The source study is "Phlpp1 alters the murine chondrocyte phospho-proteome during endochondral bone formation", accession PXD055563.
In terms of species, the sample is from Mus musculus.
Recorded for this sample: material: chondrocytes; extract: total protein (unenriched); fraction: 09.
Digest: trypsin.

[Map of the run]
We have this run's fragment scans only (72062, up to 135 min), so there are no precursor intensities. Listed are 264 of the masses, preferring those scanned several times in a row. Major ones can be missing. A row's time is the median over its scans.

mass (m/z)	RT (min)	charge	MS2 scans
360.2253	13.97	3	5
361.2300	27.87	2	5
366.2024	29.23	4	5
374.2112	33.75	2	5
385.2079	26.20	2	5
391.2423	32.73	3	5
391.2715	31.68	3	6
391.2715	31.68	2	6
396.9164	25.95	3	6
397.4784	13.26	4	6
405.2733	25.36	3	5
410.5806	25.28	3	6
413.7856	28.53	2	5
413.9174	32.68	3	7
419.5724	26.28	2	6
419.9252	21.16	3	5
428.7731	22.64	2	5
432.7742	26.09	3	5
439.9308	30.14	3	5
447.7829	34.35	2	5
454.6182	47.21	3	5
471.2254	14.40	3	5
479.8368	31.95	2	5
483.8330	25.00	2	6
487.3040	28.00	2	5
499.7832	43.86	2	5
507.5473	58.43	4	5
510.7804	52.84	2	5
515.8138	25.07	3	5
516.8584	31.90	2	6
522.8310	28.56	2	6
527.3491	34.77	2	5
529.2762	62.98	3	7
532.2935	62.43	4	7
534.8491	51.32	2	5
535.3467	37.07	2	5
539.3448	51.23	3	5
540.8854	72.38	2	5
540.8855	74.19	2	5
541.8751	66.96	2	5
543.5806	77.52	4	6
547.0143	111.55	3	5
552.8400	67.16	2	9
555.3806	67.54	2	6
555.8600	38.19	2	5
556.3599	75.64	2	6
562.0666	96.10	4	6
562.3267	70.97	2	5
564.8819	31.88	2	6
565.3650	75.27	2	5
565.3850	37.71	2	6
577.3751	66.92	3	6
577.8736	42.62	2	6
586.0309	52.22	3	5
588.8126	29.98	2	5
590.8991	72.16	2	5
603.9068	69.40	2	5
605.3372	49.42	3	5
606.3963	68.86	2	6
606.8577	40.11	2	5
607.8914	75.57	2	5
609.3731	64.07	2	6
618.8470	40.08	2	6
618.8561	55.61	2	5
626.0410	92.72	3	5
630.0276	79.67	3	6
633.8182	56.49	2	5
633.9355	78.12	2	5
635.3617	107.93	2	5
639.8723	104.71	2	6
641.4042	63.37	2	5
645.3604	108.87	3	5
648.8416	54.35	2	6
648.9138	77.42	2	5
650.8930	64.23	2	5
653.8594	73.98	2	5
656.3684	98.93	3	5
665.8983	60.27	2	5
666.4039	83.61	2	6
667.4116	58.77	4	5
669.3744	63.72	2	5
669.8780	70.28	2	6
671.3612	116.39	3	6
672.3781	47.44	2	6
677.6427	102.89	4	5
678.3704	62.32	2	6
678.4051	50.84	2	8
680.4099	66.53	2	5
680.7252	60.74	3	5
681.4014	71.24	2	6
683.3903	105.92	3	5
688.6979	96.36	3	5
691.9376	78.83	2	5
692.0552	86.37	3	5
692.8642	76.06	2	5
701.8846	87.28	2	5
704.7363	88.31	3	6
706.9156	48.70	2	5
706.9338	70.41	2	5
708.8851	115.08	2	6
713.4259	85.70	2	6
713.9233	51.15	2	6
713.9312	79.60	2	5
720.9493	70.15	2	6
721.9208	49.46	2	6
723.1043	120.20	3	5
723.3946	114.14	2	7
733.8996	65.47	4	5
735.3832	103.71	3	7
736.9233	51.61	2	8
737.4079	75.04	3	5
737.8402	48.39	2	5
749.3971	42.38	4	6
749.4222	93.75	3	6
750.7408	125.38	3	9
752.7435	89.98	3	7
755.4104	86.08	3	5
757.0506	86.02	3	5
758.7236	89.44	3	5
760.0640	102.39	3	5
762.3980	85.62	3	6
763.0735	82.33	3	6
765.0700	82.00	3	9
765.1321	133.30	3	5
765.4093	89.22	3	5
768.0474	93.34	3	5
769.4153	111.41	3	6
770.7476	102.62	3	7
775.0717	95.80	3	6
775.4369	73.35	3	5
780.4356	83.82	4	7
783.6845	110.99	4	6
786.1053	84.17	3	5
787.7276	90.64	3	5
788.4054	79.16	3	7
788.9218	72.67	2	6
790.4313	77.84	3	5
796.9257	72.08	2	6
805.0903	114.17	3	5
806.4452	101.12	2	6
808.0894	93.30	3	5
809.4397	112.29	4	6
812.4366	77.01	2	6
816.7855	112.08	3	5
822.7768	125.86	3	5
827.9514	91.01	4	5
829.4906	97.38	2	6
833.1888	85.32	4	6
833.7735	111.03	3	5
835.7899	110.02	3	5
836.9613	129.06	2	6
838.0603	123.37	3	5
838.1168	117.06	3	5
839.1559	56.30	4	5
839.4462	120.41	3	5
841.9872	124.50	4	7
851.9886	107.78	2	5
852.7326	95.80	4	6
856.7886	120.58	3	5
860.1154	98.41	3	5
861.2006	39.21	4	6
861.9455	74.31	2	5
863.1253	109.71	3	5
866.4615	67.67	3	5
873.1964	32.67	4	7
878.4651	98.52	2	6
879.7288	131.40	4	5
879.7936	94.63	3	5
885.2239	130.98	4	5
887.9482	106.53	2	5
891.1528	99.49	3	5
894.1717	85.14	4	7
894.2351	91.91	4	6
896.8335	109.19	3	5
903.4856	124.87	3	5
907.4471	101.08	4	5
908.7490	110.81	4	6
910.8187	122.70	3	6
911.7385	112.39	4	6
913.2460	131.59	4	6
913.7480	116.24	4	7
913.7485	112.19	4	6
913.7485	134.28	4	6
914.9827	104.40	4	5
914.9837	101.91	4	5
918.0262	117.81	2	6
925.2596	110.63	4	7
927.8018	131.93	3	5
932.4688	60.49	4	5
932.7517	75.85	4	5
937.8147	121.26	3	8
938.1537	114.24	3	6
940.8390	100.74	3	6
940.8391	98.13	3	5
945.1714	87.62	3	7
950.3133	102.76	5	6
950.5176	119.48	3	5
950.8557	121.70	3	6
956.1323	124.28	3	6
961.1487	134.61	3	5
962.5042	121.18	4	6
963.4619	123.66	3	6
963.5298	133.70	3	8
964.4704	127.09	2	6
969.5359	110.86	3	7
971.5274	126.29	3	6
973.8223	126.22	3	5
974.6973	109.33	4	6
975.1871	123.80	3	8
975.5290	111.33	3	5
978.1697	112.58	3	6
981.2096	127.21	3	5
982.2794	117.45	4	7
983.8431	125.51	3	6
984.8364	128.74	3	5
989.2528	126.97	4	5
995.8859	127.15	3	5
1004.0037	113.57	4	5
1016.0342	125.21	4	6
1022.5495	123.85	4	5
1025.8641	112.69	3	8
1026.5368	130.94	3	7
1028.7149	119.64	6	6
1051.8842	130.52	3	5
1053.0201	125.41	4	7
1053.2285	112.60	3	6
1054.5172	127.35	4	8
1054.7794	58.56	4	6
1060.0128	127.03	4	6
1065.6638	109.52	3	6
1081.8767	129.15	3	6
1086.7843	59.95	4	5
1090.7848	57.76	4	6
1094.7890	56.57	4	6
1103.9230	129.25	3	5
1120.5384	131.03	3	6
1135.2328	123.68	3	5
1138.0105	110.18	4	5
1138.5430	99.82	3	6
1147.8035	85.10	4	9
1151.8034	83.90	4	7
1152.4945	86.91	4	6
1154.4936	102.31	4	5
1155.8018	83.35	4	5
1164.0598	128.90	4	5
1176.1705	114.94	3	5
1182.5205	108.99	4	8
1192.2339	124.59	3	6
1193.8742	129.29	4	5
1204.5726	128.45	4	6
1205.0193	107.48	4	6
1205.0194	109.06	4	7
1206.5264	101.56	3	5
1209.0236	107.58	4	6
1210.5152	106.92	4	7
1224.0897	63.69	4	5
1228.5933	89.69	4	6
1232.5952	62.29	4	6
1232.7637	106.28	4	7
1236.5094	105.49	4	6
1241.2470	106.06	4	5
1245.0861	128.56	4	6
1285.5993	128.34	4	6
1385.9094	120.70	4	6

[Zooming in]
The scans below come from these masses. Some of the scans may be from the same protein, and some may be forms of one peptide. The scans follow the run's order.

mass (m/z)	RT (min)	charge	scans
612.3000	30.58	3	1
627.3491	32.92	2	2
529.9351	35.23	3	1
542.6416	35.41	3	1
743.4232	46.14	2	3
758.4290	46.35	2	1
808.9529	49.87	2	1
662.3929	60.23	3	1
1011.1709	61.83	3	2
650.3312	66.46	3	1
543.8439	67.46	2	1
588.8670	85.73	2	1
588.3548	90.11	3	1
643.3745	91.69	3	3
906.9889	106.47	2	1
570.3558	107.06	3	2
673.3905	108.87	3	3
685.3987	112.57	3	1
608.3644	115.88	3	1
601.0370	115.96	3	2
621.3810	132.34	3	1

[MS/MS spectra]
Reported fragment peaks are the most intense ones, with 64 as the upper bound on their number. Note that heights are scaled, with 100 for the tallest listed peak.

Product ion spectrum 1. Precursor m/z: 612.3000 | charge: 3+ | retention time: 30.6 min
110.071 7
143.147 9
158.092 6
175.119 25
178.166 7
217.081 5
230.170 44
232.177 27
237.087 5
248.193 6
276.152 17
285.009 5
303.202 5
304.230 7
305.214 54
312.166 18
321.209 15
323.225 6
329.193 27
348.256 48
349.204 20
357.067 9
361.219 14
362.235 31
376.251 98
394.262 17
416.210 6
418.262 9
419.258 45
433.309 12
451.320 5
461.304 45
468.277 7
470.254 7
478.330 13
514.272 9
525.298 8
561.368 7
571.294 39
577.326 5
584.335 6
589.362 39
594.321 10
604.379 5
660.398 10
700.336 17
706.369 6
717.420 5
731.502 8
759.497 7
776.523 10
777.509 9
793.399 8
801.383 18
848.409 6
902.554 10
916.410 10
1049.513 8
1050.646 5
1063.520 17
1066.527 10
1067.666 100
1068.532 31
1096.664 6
Fragment assignments: y1 at 175.119; y3 at 329.193; y5 at 514.272; y6 at 571.294; y7 at 700.336; y8 at 801.383; y9 at 916.410; b1 at 362.235; b2 at 461.304; b3 at 589.362; b4 at 660.398; b5 at 717.420; y1-NH3 at 158.092; y3-NH3 at 312.166; a2 at 433.309; a3 at 561.368; whole tag at 305.214
Peptide: [+304.2071]-GVQAGN[+0.9840]SDTEGGQPGR (95%)
Source protein: Apoptotic chromatin condensation inducer in the nucleus (Acin1, Q9JIX8)

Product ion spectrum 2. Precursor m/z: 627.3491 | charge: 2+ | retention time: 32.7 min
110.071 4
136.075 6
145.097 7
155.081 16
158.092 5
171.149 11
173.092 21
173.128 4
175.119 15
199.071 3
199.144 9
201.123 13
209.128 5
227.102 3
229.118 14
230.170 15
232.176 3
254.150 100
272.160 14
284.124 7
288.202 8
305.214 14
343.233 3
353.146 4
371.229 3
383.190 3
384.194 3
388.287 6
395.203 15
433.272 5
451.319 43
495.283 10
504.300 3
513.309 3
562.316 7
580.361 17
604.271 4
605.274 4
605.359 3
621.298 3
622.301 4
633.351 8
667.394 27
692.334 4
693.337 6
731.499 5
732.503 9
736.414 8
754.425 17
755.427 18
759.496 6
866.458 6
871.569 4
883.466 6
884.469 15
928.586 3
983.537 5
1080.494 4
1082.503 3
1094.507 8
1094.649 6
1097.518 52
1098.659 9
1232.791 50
Fragment assignments: y1 at 451.319; y2 at 580.361; y3 at 667.394; y4 at 754.425; y5 at 883.466; b2 at 173.092; b3 at 272.160; b4 at 371.229; y4-H2O at 736.414; b2-H2O at 155.081; b3-H2O at 254.150; a2 at 145.097; a4 at 343.233; whole tag at 305.214
Peptide: ATVVESSEK[+304.2071] (99%)
Source protein: 14-3-3 protein gamma (Ywhag, P61982)

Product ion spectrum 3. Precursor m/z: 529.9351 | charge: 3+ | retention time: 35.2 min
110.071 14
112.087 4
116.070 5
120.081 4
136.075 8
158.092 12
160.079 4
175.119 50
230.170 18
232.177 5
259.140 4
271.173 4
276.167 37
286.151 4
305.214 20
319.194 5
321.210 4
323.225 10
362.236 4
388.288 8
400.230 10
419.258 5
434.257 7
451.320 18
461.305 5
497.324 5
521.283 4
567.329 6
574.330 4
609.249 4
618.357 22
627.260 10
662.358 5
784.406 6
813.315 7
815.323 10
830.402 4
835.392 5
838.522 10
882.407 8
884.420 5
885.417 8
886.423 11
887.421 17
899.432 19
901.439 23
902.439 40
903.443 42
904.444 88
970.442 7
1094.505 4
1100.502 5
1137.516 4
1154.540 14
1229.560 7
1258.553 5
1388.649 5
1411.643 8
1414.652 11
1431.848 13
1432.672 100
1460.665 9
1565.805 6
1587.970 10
Fragment assignments: y1 at 175.119; y5 at 618.357; y10 at 1154.540; b1 at 434.257; b6 at 970.442; y1-NH3 at 158.092; y2-NH3 at 286.151; y7-NH3 at 835.392; y10-NH3 at 1137.516; Imm-R-NH3 at 112.087; whole tag at 305.214
Peptide: [+304.2071]-ESQSPDTTIQR with a sodium ion in place of a proton (+21.982 Da) (unlocalised) (40%)
Source protein: Transportin-1 (Tnpo1, Q8BFY9), if the peptide is right

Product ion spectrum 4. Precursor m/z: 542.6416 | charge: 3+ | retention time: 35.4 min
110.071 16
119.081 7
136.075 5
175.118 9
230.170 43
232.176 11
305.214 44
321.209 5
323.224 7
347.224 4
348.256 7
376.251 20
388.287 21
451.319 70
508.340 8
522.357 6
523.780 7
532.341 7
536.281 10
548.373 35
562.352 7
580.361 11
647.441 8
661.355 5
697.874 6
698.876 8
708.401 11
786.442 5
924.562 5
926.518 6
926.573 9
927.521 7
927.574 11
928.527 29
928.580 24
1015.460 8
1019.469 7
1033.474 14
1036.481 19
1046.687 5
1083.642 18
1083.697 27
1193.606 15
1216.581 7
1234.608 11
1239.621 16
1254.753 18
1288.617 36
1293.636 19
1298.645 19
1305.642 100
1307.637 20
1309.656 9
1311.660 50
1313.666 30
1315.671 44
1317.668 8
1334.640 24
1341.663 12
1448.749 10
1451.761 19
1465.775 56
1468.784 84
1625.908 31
Fragment assignments: y1 at 451.319; y2 at 580.361; b2 at 532.341; b6++ at 523.780; y2-H2O at 562.352; b4-NH3 at 786.442; precursor at 1625.908; whole tag at 305.214
Peptide: [+304.2071]-NIRDNEEK[+304.2071] (90%)
Source protein: Transportin-1 (Tnpo1, Q8BFY9) (or a close relative)

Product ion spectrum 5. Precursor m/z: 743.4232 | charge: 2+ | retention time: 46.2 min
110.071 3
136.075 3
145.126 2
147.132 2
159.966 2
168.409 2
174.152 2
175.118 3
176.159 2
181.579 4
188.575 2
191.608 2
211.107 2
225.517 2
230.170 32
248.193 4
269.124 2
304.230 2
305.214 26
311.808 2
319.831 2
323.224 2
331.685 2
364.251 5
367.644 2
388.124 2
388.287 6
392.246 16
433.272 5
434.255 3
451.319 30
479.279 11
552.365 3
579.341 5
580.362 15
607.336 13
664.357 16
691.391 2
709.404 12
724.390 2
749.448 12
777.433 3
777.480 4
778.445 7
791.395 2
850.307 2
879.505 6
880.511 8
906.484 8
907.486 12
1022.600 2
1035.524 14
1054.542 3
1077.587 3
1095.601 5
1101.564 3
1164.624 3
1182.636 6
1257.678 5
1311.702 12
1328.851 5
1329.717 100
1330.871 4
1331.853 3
Fragment assignments: y1 at 451.319; y2 at 580.362; y3 at 709.404; y5 at 879.505; b1 at 392.246; b2 at 479.279; b3 at 607.336; b4 at 664.357; b6 at 906.484; b7 at 1035.524; y3-H2O at 691.391; a1 at 364.251; a3 at 579.341; whole tag at 305.214
Peptide: [+304.2071]-SSQGLEEK[+304.2071] (99%)
Source protein: a variant or close relative of Apoptotic chromatin condensation inducer in the nucleus (Acin1, Q9JIX8)

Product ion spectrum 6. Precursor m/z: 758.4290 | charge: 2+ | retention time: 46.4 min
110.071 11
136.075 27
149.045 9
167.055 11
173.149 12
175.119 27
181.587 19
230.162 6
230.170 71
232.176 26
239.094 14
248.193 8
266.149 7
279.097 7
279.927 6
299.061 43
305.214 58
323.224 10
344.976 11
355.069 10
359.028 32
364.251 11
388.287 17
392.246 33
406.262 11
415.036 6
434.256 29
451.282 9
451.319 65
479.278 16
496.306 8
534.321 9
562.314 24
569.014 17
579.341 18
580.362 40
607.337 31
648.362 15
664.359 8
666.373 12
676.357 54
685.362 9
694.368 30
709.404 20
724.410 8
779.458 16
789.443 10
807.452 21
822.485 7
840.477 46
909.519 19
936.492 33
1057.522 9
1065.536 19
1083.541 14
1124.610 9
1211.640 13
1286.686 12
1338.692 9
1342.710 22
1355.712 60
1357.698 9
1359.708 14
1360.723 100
Fragment assignments: y1 at 451.319; y2 at 580.362; y3 at 709.404; y4 at 822.485; y5 at 909.519; y7 at 1124.610; b1 at 392.246; b2 at 479.278; b3 at 607.337; b4 at 694.368; b5 at 807.452; b6 at 936.492; b7 at 1065.536; b4-H2O at 676.357; b5-H2O at 789.443; a1 at 364.251; a2 at 451.282; a3 at 579.341; a4 at 666.373; a5 at 779.458; whole tag at 305.214
Peptide: [+304.2071]-SSQSLEEK[+304.2071] (99%)
Source protein: Apoptotic chromatin condensation inducer in the nucleus (Acin1, Q9JIX8)

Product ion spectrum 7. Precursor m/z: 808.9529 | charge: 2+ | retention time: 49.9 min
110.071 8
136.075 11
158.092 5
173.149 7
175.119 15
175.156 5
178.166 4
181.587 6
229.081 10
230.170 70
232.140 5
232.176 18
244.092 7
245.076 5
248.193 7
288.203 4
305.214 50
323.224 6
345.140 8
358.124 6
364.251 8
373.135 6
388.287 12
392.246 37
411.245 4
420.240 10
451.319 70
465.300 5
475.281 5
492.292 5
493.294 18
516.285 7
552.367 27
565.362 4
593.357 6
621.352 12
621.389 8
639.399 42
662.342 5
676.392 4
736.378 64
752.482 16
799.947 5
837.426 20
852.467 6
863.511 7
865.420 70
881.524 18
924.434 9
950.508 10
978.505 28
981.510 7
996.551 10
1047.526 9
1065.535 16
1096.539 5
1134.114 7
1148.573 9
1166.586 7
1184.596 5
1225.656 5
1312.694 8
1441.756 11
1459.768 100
Fragment assignments: y1 at 451.319; y2 at 552.367; y3 at 639.399; y4 at 752.482; y5 at 881.524; y6 at 996.551; y8 at 1225.656; b1 at 392.246; b2 at 493.294; b3 at 621.352; b4 at 736.378; b5 at 865.420; b6 at 978.505; b7 at 1065.535; b8 at 1166.586; y3-H2O at 621.389; y5-H2O at 863.511; b2-H2O at 475.281; b7-H2O at 1047.526; b8-H2O at 1148.573; a1 at 364.251; a2 at 465.300; a3 at 593.357; a5 at 837.426; a6 at 950.508; precursor-H2O++ at 799.947; int QD at 244.092; int DE at 245.076; int TQD at 345.140; int QDE at 373.135; whole tag at 305.214
Peptide: [+304.2071]-STQDELSTK[+304.2071] (99%)
Source protein: Zinc finger transcription factor Trps1 (Trps1, Q925H1)

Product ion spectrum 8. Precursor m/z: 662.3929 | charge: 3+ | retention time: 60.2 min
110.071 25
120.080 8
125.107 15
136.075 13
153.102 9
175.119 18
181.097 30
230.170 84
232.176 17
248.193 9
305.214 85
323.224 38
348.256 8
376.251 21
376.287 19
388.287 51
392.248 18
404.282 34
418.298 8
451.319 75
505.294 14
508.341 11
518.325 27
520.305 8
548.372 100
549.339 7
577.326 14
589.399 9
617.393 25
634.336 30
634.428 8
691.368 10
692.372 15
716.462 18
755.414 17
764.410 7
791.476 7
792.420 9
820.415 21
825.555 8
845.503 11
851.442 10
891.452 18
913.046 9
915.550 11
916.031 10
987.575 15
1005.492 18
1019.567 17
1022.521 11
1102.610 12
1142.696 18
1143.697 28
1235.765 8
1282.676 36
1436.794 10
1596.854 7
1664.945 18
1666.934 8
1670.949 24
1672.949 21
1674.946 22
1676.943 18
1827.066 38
Fragment assignments: y1 at 451.319; y2 at 548.372; b1 at 376.251; b2 at 505.294; b3 at 634.336; b4 at 820.415; b5 at 891.452; b6 at 1005.492; a1 at 348.256; a4 at 792.420; whole tag at 305.214
Peptide: [+304.2071]-AEEWANK[+304.2071]PK[+304.2071] (98%)
Source protein: Probable E3 ubiquitin-protein ligase IRF2BPL (Irf2bpl, Q8K3X4)

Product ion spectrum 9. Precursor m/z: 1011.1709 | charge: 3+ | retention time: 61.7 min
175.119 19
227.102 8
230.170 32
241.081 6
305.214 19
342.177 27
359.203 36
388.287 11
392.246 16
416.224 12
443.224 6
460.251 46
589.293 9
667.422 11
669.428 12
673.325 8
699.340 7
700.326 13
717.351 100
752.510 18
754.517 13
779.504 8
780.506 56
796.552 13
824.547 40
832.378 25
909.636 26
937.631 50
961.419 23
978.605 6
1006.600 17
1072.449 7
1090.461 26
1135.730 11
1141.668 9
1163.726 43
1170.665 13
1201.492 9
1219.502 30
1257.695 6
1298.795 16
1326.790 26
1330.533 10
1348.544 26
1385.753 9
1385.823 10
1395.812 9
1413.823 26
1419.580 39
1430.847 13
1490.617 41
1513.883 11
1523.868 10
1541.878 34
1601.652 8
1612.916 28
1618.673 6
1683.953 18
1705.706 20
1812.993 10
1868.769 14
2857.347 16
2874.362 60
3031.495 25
Fragment assignments: y1 at 175.119; y3 at 359.203; y4 at 460.251; y5 at 589.293; y6 at 717.351; y7 at 832.378; y8 at 961.419; y9 at 1090.461; y10 at 1219.502; y11 at 1348.544; y12 at 1419.580; y13 at 1490.617; y14 at 1618.673; y15 at 1705.706; y16 at 1868.769; b1 at 392.246; b2 at 824.547; b3 at 937.631; b5 at 1163.726; b6 at 1326.790; b7 at 1413.823; b8 at 1541.878; b9 at 1612.916; b10 at 1683.953; b11 at 1812.993; y3-NH3 at 342.177; y4-NH3 at 443.224; y6-H2O at 699.340; y6-NH3 at 700.326; y9-H2O at 1072.449; y10-H2O at 1201.492; y11-H2O at 1330.533; y14-NH3 at 1601.652; b7-H2O at 1395.812; b8-H2O at 1523.868; a2 at 796.552; a3 at 909.636; a5 at 1135.730; a6 at 1298.795; a7 at 1385.823; a8 at 1513.883; precursor at 3031.495; int PE at 227.102; whole tag at 305.214
Peptide: [+304.2071]-SK[+304.2071]LPEYSQAAEEEEDQETPSR (99%)
Source protein: a variant or close relative of Apoptotic chromatin condensation inducer in the nucleus (Acin1, Q9JIX8)

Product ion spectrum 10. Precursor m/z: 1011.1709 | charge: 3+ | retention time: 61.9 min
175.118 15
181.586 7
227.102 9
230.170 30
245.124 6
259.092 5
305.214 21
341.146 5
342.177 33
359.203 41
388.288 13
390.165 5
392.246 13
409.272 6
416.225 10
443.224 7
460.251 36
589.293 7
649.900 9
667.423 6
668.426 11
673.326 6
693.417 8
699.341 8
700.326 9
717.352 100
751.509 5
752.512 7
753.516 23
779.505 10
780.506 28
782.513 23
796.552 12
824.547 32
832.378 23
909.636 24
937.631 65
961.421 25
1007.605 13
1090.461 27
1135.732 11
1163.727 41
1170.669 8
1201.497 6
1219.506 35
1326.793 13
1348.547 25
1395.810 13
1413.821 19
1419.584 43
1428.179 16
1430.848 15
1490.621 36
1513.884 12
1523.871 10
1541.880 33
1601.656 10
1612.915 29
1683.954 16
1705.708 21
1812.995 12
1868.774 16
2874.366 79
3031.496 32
The same precursor as scan 9 and at about the same time. The peaks in common include that scan's y8, y9, y10, y11, y12, y13, y15 and y16.
Fragment assignments: y1 at 175.118; y3 at 359.203; y4 at 460.251; y5 at 589.293; y6 at 717.352; y7 at 832.378; y8 at 961.421; y9 at 1090.461; y10 at 1219.506; y11 at 1348.547; y12 at 1419.584; y13 at 1490.621; y15 at 1705.708; y16 at 1868.774; b1 at 392.246; b2 at 824.547; b3 at 937.631; b5 at 1163.727; b6 at 1326.793; b7 at 1413.821; b8 at 1541.880; b9 at 1612.915; b10 at 1683.954; b11 at 1812.995; y2-NH3 at 245.124; y3-NH3 at 342.177; y4-NH3 at 443.224; y6-H2O at 699.341; y6-NH3 at 700.326; y10-H2O at 1201.497; y14-NH3 at 1601.656; b7-H2O at 1395.810; b8-H2O at 1523.871; a2 at 796.552; a3 at 909.636; a5 at 1135.732; a8 at 1513.884; precursor at 3031.496; int PE at 227.102; int EE at 259.092; int PEY at 390.165; whole tag at 305.214
Peptide: [+304.2071]-SK[+304.2071]LPEYSQAAEEEEDQETPSR (99%)
Source protein: a variant or close relative of Apoptotic chromatin condensation inducer in the nucleus (Acin1, Q9JIX8)

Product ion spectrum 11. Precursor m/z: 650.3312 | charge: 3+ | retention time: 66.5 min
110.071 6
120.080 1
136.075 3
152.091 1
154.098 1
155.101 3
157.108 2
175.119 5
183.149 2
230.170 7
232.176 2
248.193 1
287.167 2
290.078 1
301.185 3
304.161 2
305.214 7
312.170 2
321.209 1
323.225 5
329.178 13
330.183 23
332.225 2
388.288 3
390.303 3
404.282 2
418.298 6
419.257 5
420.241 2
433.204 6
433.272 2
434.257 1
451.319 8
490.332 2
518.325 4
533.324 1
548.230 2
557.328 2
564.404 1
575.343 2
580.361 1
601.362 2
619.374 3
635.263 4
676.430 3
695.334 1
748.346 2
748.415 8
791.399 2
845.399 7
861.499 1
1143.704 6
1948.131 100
Fragment assignments: y1 at 175.119; y2 at 304.161; y3 at 433.204; y4 at 548.230; y5 at 635.263; y6 at 748.346; y7 at 845.399; b1 at 419.257; b2 at 518.325; b3 at 619.374; b4 at 748.415; b5 at 861.499; y1-H2O at 157.108; b3-H2O at 601.362; a2 at 490.332; whole tag at 305.214
Peptide: [+304.2071]-NVTELNEPLSN[+0.9840]EER (99%)
Source protein: 14-3-3 protein gamma (Ywhag, P61982)

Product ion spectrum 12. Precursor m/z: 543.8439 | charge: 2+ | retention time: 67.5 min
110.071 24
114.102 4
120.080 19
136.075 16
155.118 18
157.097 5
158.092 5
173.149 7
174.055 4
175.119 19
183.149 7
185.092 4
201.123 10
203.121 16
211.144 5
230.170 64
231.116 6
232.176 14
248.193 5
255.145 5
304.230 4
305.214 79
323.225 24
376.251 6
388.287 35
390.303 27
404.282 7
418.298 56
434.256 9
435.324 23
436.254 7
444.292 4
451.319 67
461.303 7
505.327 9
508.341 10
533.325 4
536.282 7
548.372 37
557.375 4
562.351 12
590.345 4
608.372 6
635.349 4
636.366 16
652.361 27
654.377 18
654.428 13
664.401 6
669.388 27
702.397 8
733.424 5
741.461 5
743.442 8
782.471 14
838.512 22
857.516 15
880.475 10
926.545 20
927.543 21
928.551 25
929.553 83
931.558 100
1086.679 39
Fragment assignments: none made
Peptide: not identified

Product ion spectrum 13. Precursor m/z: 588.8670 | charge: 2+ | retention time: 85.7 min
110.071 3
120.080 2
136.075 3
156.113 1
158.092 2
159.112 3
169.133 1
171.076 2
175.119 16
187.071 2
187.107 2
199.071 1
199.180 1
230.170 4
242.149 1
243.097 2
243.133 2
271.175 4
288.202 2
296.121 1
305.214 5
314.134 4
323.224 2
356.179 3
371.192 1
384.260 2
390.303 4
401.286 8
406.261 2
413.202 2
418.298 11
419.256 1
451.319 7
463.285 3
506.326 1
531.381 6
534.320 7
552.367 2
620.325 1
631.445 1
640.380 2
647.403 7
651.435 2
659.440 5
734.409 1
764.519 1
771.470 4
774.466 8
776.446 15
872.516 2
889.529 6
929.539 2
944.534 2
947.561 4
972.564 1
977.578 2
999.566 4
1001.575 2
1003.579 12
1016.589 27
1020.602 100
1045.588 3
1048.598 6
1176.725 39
Fragment assignments: y1 at 175.119; y2 at 288.202; y3 at 401.286; y7 at 771.470; b1 at 406.261; b2 at 463.285; b3 at 534.320; b4 at 647.403; b5 at 776.446; b6 at 889.529; y1-NH3 at 158.092; y2-NH3 at 271.175; y3-NH3 at 384.260; a3 at 506.326; precursor at 1176.725; int GAL at 242.149; int GALE at 371.192; whole tag at 305.214
Peptide: [+304.2071]-TGALELLR (99%)
Source protein: Gelsolin (GSN, Q3SX14, Bos taurus), a common contaminant

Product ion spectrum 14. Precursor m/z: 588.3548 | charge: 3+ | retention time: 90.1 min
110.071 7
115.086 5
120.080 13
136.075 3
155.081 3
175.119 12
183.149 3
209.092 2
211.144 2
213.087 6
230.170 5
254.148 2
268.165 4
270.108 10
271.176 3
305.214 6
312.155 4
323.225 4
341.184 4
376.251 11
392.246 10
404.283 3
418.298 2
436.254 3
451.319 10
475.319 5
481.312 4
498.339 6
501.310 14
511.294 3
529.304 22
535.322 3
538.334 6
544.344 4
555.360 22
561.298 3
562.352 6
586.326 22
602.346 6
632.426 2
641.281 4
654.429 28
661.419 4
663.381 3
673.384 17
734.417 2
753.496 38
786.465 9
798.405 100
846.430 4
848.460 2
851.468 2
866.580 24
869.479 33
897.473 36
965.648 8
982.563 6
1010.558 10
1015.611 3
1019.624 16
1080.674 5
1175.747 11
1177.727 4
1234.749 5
Fragment assignments: y1 at 175.119; y4 at 498.339; y5 at 555.360; y6 at 654.429; y7 at 753.496; y8 at 866.580; y9 at 965.648; y10 at 1080.674; y11 at 1177.727; y12 at 1234.749; b1 at 392.246; b2 at 529.304; b3 at 586.326; b5 at 798.405; b6 at 897.473; b7 at 1010.558; y2-NH3 at 271.176; y4-NH3 at 481.312; y5-NH3 at 538.334; b2-H2O at 511.294; a2 at 501.310; a6 at 869.479; a7 at 982.563; int GP at 155.081; int PL-CO at 183.149; int PL at 211.144; int PD at 213.087; int VGP at 254.148; int GPL at 268.165; int GPD at 270.108; int PDV at 312.155; Imm-H at 110.071; whole tag at 305.214
Peptide: [+304.2071]-SHGPDVIVVGPLLR (99%)
Source protein: Zinc finger transcription factor Trps1 (Trps1, Q925H1)

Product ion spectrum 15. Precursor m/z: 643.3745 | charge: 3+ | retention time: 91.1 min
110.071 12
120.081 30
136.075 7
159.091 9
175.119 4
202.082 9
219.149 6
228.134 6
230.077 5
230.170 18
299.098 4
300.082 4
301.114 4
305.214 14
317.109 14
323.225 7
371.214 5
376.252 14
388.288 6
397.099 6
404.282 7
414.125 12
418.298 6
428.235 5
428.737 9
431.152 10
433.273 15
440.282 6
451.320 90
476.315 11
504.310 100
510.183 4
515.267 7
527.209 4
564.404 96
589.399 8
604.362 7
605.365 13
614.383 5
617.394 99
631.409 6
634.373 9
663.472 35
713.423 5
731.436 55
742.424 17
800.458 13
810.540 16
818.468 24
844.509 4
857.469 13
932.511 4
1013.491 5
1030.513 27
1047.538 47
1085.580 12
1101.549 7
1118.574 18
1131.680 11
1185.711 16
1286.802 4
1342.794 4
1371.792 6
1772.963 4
Fragment assignments: y1 at 451.320; y2 at 564.404; y3 at 663.472; y4 at 810.540; b1 at 376.252; b2 at 433.273; b3 at 504.310; b4 at 617.394; b5 at 731.436; b6 at 818.468; b7 at 932.511; b8 at 1047.538; b9 at 1118.574; b5-H2O at 713.423; b6-H2O at 800.458; b8-NH3 at 1030.513; b9-NH3 at 1101.549; a3 at 476.315; a4 at 589.399; int NS at 202.082; int LN at 228.134; int ND at 230.077; int SND-H2O at 299.098; int NDA at 301.114; int SND at 317.109; int NSND at 431.152; Imm-F at 120.081; whole tag at 305.214
Peptide: [+304.2071]-AGALNSNDAFVLK[+304.2071] (99%)
Source protein: Gelsolin (GSN, Q3SX14, Bos taurus), a common contaminant

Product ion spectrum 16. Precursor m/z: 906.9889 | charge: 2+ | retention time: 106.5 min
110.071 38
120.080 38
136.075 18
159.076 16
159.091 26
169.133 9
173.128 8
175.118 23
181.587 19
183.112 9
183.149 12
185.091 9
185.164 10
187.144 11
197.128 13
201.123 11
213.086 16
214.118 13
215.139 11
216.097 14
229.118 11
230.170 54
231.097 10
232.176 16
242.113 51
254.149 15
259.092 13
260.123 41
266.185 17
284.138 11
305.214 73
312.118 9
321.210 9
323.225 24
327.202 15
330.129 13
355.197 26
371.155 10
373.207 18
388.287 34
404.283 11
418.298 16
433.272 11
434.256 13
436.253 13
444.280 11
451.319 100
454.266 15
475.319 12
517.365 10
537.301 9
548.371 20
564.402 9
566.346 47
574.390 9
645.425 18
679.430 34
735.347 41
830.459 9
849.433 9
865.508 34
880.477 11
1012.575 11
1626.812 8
Fragment assignments: y1 at 451.319; y2 at 566.346; y3 at 679.430; y4 at 865.508; y5 at 1012.575; b2 at 159.076; b3 at 260.123; b4 at 373.207; b3-H2O at 242.113; b4-H2O at 355.197; b5-H2O at 454.266; int EEA-H2O at 312.118; int EEA at 330.129; Imm-F at 120.080; Imm-W at 159.091; whole tag at 305.214
Peptide: TGTLVEEAFWIDK[+304.2071] (99%)
Source protein: Apoptotic chromatin condensation inducer in the nucleus (Acin1, Q9JIX8)

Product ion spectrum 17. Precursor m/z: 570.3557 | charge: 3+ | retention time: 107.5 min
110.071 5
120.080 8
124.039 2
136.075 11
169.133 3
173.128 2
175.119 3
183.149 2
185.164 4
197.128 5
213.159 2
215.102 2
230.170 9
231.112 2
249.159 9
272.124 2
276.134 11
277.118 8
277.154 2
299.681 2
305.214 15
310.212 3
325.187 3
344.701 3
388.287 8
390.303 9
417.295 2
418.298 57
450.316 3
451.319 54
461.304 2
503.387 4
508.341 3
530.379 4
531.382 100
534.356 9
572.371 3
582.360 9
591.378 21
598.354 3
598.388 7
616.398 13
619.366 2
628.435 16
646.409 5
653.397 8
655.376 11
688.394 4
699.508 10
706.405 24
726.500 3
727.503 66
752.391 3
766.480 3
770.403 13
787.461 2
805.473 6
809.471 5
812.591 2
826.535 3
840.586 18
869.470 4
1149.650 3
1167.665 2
Fragment assignments: y1 at 451.319; y2 at 598.354; y2++ at 299.681; y3 at 655.376; y4 at 770.403; y5 at 869.470; b1 at 418.298; b2 at 531.382; b3 at 628.435; b4 at 727.503; b5 at 840.586; y2-CH4SO at 534.356; y3-CH4SO at 591.378; y4-CH4SO at 706.405; y4-H2O at 752.391; y5-CH4SO at 805.473; a1 at 390.303; a2 at 503.387; a4 at 699.508; a5 at 812.591; int PV-CO at 169.133; int VL-CO at 185.164; int PV at 197.128; int VL at 213.159; int VN[+0.9840] at 215.102; int VN[+0.9840]G at 272.124; int IPV at 310.212; whole tag at 305.214
Peptide: [+304.2071]-LIPVLVN[+0.9840]GM[+15.9949]K[+304.2071] (99%)
Source protein: Transportin-1 (Tnpo1, Q8BFY9)

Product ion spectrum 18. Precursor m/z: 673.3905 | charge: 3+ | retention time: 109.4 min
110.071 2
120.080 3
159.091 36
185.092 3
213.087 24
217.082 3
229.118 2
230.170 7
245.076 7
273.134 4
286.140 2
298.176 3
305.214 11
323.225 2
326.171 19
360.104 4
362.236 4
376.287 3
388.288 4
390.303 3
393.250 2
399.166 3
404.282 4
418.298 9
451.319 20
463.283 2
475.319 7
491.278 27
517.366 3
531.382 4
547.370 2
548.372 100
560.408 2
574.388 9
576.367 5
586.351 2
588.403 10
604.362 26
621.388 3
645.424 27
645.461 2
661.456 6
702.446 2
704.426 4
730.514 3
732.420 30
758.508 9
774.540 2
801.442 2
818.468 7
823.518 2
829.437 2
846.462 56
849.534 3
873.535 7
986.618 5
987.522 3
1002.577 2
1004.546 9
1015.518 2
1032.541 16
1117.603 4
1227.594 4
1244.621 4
Fragment assignments: y1 at 451.319; y2 at 548.372; y3 at 661.456; y4 at 774.540; y6 at 986.618; b1 at 362.236; b2 at 491.278; b3 at 604.362; b4 at 732.420; b5 at 846.462; b6 at 1032.541; b8 at 1244.621; b3-H2O at 586.351; b5-NH3 at 829.437; b6-NH3 at 1015.518; b8-NH3 at 1227.594; a2 at 463.283; a3 at 576.367; a4 at 704.426; a5 at 818.468; a6 at 1004.546; int PD-CO at 185.092; int PD at 213.087; int DL at 229.118; int PDL at 326.171; int WPD at 399.166; Imm-W at 159.091; whole tag at 305.214
Peptide: [+304.2071]-GELQNWPDLLPK[+304.2071] (99%)
Source protein: Transportin-1 (Tnpo1, Q8BFY9)

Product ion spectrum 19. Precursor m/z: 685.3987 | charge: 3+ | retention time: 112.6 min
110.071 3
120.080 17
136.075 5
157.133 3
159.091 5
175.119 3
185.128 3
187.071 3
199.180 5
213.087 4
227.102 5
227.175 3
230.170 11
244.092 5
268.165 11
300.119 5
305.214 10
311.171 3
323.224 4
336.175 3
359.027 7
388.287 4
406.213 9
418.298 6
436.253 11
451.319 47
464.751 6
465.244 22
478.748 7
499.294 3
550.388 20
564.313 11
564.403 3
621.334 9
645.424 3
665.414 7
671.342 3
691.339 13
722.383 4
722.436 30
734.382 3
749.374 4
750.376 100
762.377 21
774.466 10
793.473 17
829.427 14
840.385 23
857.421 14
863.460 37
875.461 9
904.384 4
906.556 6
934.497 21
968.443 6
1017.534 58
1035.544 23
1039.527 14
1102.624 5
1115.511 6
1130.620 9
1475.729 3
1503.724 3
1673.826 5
Fragment assignments: y1 at 451.319; y2 at 550.388; y3 at 665.414; y4 at 722.436; y5 at 793.473; y6 at 906.556; b1 at 436.253; b2 at 564.313; b3 at 621.334; b4 at 750.376; b5 at 863.460; b6 at 934.497; b7 at 1035.544; b7-H2O at 1017.534; b8-H2O at 1130.620; a4 at 722.383; int IA-CO at 157.133; int IA at 185.128; int GE at 187.071; int IL-CO at 199.180; int IL at 227.175; int AGD at 244.092; whole tag at 305.214
Peptide: [+304.2071]-MQGEIATILAGDVK[+304.2071] (99%)
Source protein: Probable E3 ubiquitin-protein ligase IRF2BPL (Irf2bpl, Q8K3X4) (or a close relative)

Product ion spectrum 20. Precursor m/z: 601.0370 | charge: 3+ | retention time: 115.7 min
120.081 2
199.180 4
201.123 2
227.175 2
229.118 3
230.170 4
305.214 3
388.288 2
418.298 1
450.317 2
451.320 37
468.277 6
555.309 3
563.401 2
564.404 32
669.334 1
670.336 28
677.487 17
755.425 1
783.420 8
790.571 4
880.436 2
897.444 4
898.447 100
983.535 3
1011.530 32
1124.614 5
Fragment assignments: y1 at 451.320; y2 at 564.404; y3 at 677.487; y4 at 790.571; b1 at 468.277; b2 at 555.309; b3 at 670.336; b4 at 783.420; b5 at 898.447; b6 at 1011.530; b7 at 1124.614; b5-H2O at 880.436; a4 at 755.425; a6 at 983.535; int II-CO at 199.180; int DI-CO at 201.123; int II at 227.175; int DI at 229.118; whole tag at 305.214
Peptide: [+304.2071]-YSDIDIILLK[+304.2071] (99%)
Source protein: Transportin-1 (Tnpo1, Q8BFY9)

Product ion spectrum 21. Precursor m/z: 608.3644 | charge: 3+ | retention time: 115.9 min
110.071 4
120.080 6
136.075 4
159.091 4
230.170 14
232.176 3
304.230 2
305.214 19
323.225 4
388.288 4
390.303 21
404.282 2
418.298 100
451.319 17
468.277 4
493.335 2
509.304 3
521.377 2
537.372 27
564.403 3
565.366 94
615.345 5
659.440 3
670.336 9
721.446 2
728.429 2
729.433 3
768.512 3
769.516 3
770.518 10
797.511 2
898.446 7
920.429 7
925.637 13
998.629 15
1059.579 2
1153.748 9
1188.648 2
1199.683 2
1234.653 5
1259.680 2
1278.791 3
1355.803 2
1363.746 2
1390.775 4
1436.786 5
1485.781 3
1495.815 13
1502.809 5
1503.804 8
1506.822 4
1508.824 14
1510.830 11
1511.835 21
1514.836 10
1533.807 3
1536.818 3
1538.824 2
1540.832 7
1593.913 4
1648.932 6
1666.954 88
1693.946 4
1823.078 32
Fragment assignments: y1 at 451.319; y2 at 564.403; y7 at 1153.748; y9 at 1355.803; b1 at 468.277; b3 at 670.336; b5 at 920.429; b8 at 1259.680; precursor at 1823.078; Imm-Y at 136.075; whole tag at 305.214
Peptide: [+304.2071]-YSDIDIILLK[+304.2071] plus a sodium ion in place of a proton (+21.982 Da), site not determined (40%)
Source protein: Transportin-1 (Tnpo1, Q8BFY9), if the peptide is right

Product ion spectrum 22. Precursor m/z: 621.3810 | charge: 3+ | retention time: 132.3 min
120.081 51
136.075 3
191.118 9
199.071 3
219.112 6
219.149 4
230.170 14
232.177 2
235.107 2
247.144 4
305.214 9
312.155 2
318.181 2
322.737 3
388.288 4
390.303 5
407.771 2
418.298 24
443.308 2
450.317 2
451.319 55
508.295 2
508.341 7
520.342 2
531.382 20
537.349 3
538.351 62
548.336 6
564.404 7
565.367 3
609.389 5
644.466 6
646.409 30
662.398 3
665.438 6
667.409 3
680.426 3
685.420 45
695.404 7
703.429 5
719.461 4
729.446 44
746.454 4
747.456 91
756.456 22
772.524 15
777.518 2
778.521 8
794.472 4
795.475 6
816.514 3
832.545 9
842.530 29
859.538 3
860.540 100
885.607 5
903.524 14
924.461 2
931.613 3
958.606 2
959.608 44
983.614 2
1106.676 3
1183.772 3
Fragment assignments: y1 at 451.319; y2 at 538.351; y3 at 685.420; y4 at 756.456; y5 at 903.524; b1 at 418.298; b2 at 531.382; b3 at 646.409; b4 at 747.456; b5 at 860.540; b6 at 959.608; b7 at 1106.676; y2-H2O at 520.342; y3-H2O at 667.409; b4-H2O at 729.446; b5-H2O at 842.530; a1 at 390.303; a4 at 719.461; a5 at 832.545; a6 at 931.613; int FA-CO at 191.118; int FA at 219.112; int VF-CO at 219.149; int FS at 235.107; int VF at 247.144; int VFA at 318.181; Imm-F at 120.081; whole tag at 305.214
Peptide: [+304.2071]-ILDTLVFAFSK[+304.2071] (99%)
Source protein: Transportin-1 (Tnpo1, Q8BFY9)

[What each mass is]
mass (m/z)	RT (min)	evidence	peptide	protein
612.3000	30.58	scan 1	[+304.2071]-GVQAGN[+0.9840]SDTEGGQPGR	Acin1
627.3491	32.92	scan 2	ATVVESSEK[+304.2071]	Ywhag
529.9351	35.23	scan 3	[+304.2071]-ESQSPDTTIQR and a sodium ion in place of a proton (+21.982 Da), position not fixed by the fragments (only a guess)	Tnpo1, if the peptide is right
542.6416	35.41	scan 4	[+304.2071]-NIRDNEEK[+304.2071]	Tnpo1 (or a close relative)
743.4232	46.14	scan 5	[+304.2071]-SSQGLEEK[+304.2071]	a variant or close relative of Acin1
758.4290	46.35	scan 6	[+304.2071]-SSQSLEEK[+304.2071]	Acin1
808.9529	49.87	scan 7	[+304.2071]-STQDELSTK[+304.2071]	Trps1
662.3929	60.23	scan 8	[+304.2071]-AEEWANK[+304.2071]PK[+304.2071]	Irf2bpl
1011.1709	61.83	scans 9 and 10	[+304.2071]-SK[+304.2071]LPEYSQAAEEEEDQETPSR	a variant or close relative of Acin1
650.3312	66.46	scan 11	[+304.2071]-NVTELNEPLSN[+0.9840]EER	Ywhag
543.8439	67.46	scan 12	unknown	-
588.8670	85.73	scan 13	[+304.2071]-TGALELLR	GSN of Bos taurus, a contaminant
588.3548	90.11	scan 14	[+304.2071]-SHGPDVIVVGPLLR	Trps1
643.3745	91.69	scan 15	[+304.2071]-AGALNSNDAFVLK[+304.2071]	GSN of Bos taurus, a contaminant
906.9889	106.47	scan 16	TGTLVEEAFWIDK[+304.2071]	Acin1
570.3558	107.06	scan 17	[+304.2071]-LIPVLVN[+0.9840]GM[+15.9949]K[+304.2071]	Tnpo1
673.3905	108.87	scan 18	[+304.2071]-GELQNWPDLLPK[+304.2071]	Tnpo1
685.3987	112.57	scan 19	[+304.2071]-MQGEIATILAGDVK[+304.2071]	Irf2bpl (or a close relative)
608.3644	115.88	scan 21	[+304.2071]-YSDIDIILLK[+304.2071] and a sodium ion in place of a proton (+21.982 Da), position not fixed by the fragments (only a guess)	Tnpo1, if the peptide is right
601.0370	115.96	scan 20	[+304.2071]-YSDIDIILLK[+304.2071]	Tnpo1
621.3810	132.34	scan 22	[+304.2071]-ILDTLVFAFSK[+304.2071]	Tnpo1

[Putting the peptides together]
- Scans 1, 5, 6, 9, 10 and 16: 5 peptides of Apoptotic chromatin condensation inducer in the nucleus (Acin1, Q9JIX8) or of its close relatives.
- Scans 2 and 11: 2 peptides of 14-3-3 protein gamma (Ywhag, P61982). These scans cover residues 29-42 and 144-152 of its 247 residues.
- Scans 4, 17, 18, 20 and 22: 5 peptides of Transportin-1 (Tnpo1, Q8BFY9). These scans cover residues 129-140, 308-327, 530-540 and 811-818 of its 898 residues. 1 of the peptides could also come from a close relative. Scans 3 and 21 may belong here too.
- Scans 7 and 14: 2 peptides of Zinc finger transcription factor Trps1 (Trps1, Q925H1). These scans cover residues 535-548 and 1208-1216 of its 1281 residues.
- Scans 8 and 19: 2 peptides of Probable E3 ubiquitin-protein ligase IRF2BPL (Irf2bpl, Q8K3X4). These scans cover residues 344-352 and 755-768 of its 775 residues. 1 of the peptides could also come from a close relative.
- Scans 13 and 15: 2 peptides of Gelsolin (GSN, Q3SX14, Bos taurus), a common contaminant. These scans cover residues 534-546 and 565-572 of its 731 residues.